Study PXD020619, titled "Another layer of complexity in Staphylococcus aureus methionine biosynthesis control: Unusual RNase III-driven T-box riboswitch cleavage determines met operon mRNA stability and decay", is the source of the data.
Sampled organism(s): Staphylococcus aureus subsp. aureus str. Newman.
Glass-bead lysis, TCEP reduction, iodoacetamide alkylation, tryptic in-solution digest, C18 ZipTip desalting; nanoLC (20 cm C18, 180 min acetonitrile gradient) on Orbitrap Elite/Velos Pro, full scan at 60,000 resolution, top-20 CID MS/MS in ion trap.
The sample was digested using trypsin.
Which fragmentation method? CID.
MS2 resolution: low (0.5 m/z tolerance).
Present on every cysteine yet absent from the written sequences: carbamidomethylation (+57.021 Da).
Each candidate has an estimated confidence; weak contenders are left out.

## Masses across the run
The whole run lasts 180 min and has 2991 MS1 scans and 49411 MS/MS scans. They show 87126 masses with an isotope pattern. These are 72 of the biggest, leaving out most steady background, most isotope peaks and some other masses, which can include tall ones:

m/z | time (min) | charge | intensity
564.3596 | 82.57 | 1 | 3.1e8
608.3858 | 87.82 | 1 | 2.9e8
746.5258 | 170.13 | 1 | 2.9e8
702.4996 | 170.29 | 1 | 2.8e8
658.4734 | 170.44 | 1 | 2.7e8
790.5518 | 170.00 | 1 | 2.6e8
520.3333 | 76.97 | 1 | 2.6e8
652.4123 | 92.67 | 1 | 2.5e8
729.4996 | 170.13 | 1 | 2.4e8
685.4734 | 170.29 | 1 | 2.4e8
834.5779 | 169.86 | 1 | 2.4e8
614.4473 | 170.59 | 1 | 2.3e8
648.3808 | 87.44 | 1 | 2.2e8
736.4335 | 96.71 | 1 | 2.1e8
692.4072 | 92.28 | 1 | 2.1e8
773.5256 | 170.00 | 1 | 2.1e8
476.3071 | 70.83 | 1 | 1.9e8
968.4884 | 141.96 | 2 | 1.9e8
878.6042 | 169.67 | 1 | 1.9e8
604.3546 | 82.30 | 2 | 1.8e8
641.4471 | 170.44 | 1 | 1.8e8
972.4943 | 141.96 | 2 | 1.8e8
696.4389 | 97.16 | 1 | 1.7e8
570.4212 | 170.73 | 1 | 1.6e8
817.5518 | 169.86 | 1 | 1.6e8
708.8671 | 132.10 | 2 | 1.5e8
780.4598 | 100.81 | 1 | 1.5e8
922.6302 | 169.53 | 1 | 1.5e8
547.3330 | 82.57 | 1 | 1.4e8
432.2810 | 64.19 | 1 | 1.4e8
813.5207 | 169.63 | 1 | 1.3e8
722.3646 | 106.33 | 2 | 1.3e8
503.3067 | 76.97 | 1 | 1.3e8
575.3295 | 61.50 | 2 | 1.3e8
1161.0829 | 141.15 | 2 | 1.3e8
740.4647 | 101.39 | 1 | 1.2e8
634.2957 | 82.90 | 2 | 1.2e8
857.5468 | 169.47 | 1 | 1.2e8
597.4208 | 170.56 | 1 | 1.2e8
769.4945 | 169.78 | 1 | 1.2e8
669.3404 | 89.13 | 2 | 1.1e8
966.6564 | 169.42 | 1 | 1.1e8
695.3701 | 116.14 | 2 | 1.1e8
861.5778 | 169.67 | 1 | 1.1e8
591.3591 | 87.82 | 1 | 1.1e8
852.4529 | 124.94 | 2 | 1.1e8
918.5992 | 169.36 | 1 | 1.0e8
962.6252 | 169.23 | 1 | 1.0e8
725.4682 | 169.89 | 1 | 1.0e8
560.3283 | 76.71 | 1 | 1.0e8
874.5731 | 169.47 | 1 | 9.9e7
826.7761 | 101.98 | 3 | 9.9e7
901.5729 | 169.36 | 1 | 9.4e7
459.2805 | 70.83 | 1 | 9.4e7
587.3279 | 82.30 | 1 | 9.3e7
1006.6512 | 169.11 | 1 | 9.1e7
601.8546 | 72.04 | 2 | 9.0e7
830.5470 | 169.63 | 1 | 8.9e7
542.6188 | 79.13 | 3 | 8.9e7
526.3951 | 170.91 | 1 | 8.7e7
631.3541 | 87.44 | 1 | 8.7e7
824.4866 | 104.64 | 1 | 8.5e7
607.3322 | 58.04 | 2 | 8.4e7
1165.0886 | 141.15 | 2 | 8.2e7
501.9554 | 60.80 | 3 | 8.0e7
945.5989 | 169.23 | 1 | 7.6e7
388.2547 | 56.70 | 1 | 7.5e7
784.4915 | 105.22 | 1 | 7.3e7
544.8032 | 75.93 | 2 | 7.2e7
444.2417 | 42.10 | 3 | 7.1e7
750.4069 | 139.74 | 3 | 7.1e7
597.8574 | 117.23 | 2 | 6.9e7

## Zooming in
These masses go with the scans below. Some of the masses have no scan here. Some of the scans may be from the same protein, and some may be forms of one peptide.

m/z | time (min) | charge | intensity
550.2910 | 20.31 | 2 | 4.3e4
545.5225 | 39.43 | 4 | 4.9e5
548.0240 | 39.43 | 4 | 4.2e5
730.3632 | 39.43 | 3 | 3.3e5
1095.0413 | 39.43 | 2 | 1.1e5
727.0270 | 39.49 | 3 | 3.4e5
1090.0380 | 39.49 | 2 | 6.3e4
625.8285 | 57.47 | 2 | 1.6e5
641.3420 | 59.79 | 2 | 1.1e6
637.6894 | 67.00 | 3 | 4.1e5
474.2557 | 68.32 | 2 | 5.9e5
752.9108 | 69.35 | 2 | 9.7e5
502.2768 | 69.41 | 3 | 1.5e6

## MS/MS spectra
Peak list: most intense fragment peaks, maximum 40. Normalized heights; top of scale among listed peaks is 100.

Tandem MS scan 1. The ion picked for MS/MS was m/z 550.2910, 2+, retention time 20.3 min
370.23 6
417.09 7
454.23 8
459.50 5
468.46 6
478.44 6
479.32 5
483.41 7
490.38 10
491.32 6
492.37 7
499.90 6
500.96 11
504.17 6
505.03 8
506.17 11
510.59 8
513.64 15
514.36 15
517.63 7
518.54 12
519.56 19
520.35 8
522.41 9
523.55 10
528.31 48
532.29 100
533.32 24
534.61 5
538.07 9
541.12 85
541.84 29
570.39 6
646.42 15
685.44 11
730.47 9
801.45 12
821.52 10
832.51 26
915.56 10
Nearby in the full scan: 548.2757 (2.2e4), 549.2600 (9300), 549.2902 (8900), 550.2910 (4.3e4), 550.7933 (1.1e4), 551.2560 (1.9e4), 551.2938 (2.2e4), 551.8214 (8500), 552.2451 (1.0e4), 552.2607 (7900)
Assignments: 370.23 [y_3], 483.41 [y_4], 646.42 [y_5], 832.51 [y_7], 499.90 [y_8++], 454.23 [b_4], 730.47 [b_6], 801.45 [b_7], 915.56 [b_8], 541.12 [precursor-H2O++]
Putative IDs:
- TR(+10)GEYLANR(+10) [firm, 99%]

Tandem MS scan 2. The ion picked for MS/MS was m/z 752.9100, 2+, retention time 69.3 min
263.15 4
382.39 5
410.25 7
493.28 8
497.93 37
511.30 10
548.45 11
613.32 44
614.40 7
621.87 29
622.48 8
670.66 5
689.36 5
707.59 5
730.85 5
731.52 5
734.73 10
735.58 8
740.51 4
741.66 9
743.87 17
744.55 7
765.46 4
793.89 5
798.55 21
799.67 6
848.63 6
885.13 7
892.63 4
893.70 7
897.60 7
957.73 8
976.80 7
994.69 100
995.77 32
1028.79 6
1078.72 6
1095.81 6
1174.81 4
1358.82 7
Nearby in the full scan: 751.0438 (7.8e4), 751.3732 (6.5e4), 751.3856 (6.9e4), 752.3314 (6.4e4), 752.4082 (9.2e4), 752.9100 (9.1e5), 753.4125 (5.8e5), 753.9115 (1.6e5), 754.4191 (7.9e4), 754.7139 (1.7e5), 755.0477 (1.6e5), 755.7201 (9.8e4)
Assignments: 613.32 [y_6], 741.66 [y_7], 798.55 [y_8], 897.60 [y_9], 994.69 [y_10], 497.93 [y_10++], 1095.81 [y_11], 548.45 [y_11++], 621.87 [y_12++], 263.15 [b_2], 410.25 [b_3], 511.30 [b_4], 707.59 [b_6], 892.63 [b_8], 1174.81 [b_11], 1358.82 [b_13], 1078.72 [y_11-NH3], 493.28 [b_4-H2O], 689.36 [b_6-H2O], 382.39 [a_3], 743.87 [precursor-H2O++], 614.40 [y_6 isotope], 799.67 [y_8 isotope], 995.77 [y_10 isotope]
Putative IDs:
- FDFTPVGKPANIAK [firm, 99%]

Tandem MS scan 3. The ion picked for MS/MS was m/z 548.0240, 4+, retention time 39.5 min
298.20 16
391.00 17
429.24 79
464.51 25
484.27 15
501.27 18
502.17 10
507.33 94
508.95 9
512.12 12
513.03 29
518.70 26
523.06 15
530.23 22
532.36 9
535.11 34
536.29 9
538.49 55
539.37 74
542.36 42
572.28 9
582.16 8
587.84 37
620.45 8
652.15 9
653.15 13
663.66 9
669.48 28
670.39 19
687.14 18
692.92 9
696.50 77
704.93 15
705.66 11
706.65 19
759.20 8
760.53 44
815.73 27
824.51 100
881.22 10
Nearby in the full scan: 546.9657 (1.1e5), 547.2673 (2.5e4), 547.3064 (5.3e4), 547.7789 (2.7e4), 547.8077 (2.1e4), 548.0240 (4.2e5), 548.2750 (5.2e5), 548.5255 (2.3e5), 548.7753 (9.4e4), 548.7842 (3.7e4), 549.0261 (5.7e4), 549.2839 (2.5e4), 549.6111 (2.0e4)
Assignments: 298.20 [y_2], 429.24 [y_3], 542.36 [y_4], 692.92 [y_19+++], 696.50 [b_14++], 760.53 [b_15++], 507.33 [b_15+++], 824.51 [b_16++], 587.84 [b_17+++], 881.22 [b_17++ or y_16++]
Putative IDs:
- ISNIHTSGHGSQGDQQLMLR(+10) [good, 90%]

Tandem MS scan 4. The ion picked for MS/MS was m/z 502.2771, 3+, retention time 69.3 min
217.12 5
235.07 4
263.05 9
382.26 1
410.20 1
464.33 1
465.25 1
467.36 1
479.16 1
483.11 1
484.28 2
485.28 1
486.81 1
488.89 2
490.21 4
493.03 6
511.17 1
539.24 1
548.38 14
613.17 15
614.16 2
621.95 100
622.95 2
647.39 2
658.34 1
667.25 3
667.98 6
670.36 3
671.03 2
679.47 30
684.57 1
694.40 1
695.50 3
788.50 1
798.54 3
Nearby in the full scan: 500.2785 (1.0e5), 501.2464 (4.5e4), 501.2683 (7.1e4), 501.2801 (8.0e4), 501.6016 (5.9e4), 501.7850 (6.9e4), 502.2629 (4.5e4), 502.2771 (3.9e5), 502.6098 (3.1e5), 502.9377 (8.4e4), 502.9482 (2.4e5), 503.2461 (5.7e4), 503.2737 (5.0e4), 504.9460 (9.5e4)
Same neutral mass as scan 2, in a different charge state and at about the same time. Recurring here: scan 2's b_2, y_8, y_11++ and y_12++.
Assignments: 798.54 [y_8], 548.38 [y_11++], 621.95 [y_12++], 679.47 [y_13++], 263.05 [b_2], 670.36 [y_13-H2O++], 235.07 [a_2], 613.17 [y_6 or y_12-H2O++]
Putative IDs:
- FDFTPVGKPANIAK [good, 90%]

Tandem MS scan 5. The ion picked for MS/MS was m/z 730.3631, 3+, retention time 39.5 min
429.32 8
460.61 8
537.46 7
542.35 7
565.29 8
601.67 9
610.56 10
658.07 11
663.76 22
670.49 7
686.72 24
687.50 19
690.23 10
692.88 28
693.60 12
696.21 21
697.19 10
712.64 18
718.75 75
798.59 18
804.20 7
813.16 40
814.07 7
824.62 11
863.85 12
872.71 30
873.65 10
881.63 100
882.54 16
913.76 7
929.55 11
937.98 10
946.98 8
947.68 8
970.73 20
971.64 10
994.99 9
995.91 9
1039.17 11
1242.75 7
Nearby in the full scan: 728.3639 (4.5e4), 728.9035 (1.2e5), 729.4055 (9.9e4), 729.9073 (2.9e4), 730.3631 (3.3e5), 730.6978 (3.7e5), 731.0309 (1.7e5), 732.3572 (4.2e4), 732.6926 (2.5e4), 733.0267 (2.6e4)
The same neutral mass as scan 3, at another charge and at about the same time. Recurring here: that scan's b_14++, b_16++, y_3, y_4 and y_19+++.
Assignments: 429.32 [y_3], 542.35 [y_4], 670.49 [y_5], 798.59 [y_6], 970.73 [y_8], 1242.75 [y_11], 690.23 [y_12++], 460.61 [y_12+++], 718.75 [y_13++], 813.16 [y_15++], 881.63 [y_16++], 994.99 [y_18++], 692.88 [y_19+++], 565.29 [b_5], 610.56 [b_12++], 696.21 [b_14++], 824.62 [b_16++], 971.64 [y_8 isotope]
Putative IDs:
- ISNIHTSGHGSQGDQQLMLR(+10) [firm, 99%]

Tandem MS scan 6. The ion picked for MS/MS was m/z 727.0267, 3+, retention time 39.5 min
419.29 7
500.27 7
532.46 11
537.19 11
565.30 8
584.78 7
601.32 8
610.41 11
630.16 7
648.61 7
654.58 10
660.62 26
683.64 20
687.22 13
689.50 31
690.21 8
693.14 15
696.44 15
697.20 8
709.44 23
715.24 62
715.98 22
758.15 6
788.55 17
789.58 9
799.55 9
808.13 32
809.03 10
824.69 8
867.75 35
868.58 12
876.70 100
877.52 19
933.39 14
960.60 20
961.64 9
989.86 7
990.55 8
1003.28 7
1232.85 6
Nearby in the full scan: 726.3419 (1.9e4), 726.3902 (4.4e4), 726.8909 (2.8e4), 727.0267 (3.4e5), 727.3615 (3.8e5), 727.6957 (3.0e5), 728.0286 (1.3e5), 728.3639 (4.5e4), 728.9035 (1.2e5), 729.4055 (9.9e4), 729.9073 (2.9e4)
Compared with scan 3, this peptide measures about 10.01 Da lighter. Shared peaks include scan 3's b_14++ and b_16++. Shifted by that mass, divided by the ion's charge: that scan's y_3 to 419.29, y_4 to 532.46, y_19+++ to 689.50.
Assignments: 419.29 [y_3], 532.46 [y_4], 788.55 [y_6], 960.60 [y_8], 1232.85 [y_11], 808.13 [y_15++], 876.70 [y_16++], 584.78 [y_16+++], 933.39 [y_17++], 689.50 [y_19+++], 565.30 [b_5], 610.41 [b_12++], 696.44 [b_14++], 824.69 [b_16++], 1003.28 [b_19++], 867.75 [y_16-H2O++], 648.61 [b_6-H2O], 601.32 [b_12-H2O++], 660.62 [y_5 or y_18+++], 789.58 [y_6 isotope], 961.64 [y_8 isotope]
Putative IDs:
- ISNIHTSGHGSQGDQQLMLR [firm, 99%]

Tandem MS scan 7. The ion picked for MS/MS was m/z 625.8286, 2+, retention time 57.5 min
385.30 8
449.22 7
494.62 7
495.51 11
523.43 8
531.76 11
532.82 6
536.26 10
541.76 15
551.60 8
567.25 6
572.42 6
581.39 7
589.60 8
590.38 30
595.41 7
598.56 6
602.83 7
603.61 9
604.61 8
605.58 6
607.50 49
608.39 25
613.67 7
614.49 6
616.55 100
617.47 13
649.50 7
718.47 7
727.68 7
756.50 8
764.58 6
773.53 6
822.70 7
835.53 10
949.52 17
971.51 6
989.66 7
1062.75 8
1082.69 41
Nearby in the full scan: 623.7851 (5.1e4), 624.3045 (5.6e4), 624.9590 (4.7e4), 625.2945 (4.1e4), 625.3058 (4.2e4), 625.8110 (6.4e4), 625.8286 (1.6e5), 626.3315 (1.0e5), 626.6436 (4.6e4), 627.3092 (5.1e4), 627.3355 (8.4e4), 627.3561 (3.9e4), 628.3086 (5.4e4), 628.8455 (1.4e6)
Assignments: 495.51 [y_4], 1082.69 [y_9], 541.76 [y_9++], 590.38 [y_10++], 756.50 [b_7], 616.55 [precursor-H2O++]
Putative IDs:
- APPETFIEPNK(+8) [speculative, 35%]

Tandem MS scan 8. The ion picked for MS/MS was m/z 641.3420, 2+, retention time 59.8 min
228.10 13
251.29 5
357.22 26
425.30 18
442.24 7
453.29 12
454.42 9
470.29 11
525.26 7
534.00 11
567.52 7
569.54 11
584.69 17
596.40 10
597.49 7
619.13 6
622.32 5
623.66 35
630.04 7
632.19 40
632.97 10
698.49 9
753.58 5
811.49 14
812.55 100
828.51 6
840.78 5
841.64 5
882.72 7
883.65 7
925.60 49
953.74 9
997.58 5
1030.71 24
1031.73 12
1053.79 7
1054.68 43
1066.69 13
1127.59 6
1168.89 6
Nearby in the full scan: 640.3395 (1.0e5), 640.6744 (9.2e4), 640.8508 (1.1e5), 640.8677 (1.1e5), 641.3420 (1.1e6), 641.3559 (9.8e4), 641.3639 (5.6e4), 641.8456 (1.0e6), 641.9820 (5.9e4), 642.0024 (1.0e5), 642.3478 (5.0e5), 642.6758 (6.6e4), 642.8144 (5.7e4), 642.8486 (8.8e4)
Assignments: 454.42 [y_4], 569.54 [y_5], 698.49 [y_6], 812.55 [y_7], 925.60 [y_8], 1054.68 [y_9], 228.10 [b_2], 357.22 [b_3], 470.29 [b_4], 828.51 [b_7], 1127.59 [b_10], 251.29 [y_2-NH3], 453.29 [b_4-NH3], 567.52 [b_5-NH3], 811.49 [b_7-NH3], 997.58 [b_9-NH3], 442.24 [a_4], 632.19 [precursor-H2O++]
Putative IDs:
- LNEINEDSVIK(+8) [firm, 99%]

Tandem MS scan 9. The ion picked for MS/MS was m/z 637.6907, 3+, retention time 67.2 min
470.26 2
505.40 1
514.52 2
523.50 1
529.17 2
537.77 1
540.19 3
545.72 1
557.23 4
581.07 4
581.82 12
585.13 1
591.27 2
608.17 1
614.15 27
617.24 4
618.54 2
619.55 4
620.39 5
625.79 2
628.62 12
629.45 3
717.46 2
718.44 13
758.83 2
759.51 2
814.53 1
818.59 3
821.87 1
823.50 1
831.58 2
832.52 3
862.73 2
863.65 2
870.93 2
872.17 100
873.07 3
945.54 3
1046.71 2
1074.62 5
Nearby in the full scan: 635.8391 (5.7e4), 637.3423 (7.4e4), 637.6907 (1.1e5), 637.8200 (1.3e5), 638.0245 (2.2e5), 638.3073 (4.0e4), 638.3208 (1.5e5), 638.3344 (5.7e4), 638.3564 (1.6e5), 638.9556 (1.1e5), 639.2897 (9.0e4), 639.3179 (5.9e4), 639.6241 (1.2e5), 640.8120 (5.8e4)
Assignments: -
Putative IDs: unidentified

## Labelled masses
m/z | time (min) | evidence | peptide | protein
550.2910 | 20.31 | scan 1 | TR(+10)GEYLANR(+10) | pyrR
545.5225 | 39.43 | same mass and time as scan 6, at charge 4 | ISNIHTSGHGSQGDQQLMLR | rnj1
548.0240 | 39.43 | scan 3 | ISNIHTSGHGSQGDQQLMLR(+10) | rnj1
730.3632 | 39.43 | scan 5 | ISNIHTSGHGSQGDQQLMLR(+10) | rnj1
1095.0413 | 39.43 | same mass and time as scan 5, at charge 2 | ISNIHTSGHGSQGDQQLMLR(+10) | rnj1
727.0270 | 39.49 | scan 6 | ISNIHTSGHGSQGDQQLMLR | rnj1
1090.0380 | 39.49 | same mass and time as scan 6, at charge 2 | ISNIHTSGHGSQGDQQLMLR | rnj1
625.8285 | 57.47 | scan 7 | APPETFIEPNK(+8) (only a guess) | rnj1, if the peptide is right
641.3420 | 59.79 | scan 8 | LNEINEDSVIK(+8) | rnj1
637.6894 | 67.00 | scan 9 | unassigned | -
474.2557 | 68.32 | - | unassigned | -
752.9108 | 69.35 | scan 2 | FDFTPVGKPANIAK | rnj1
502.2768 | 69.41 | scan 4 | FDFTPVGKPANIAK | rnj1

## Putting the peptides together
- Scans 2, 3, 4, 5, 6 and 8: 3 peptides of Ribonuclease J 1 (rnj1, Q99V09). These scans cover residues 119-129, 167-180 and 360-379 of its 565 residues. Scan 7 may belong here too.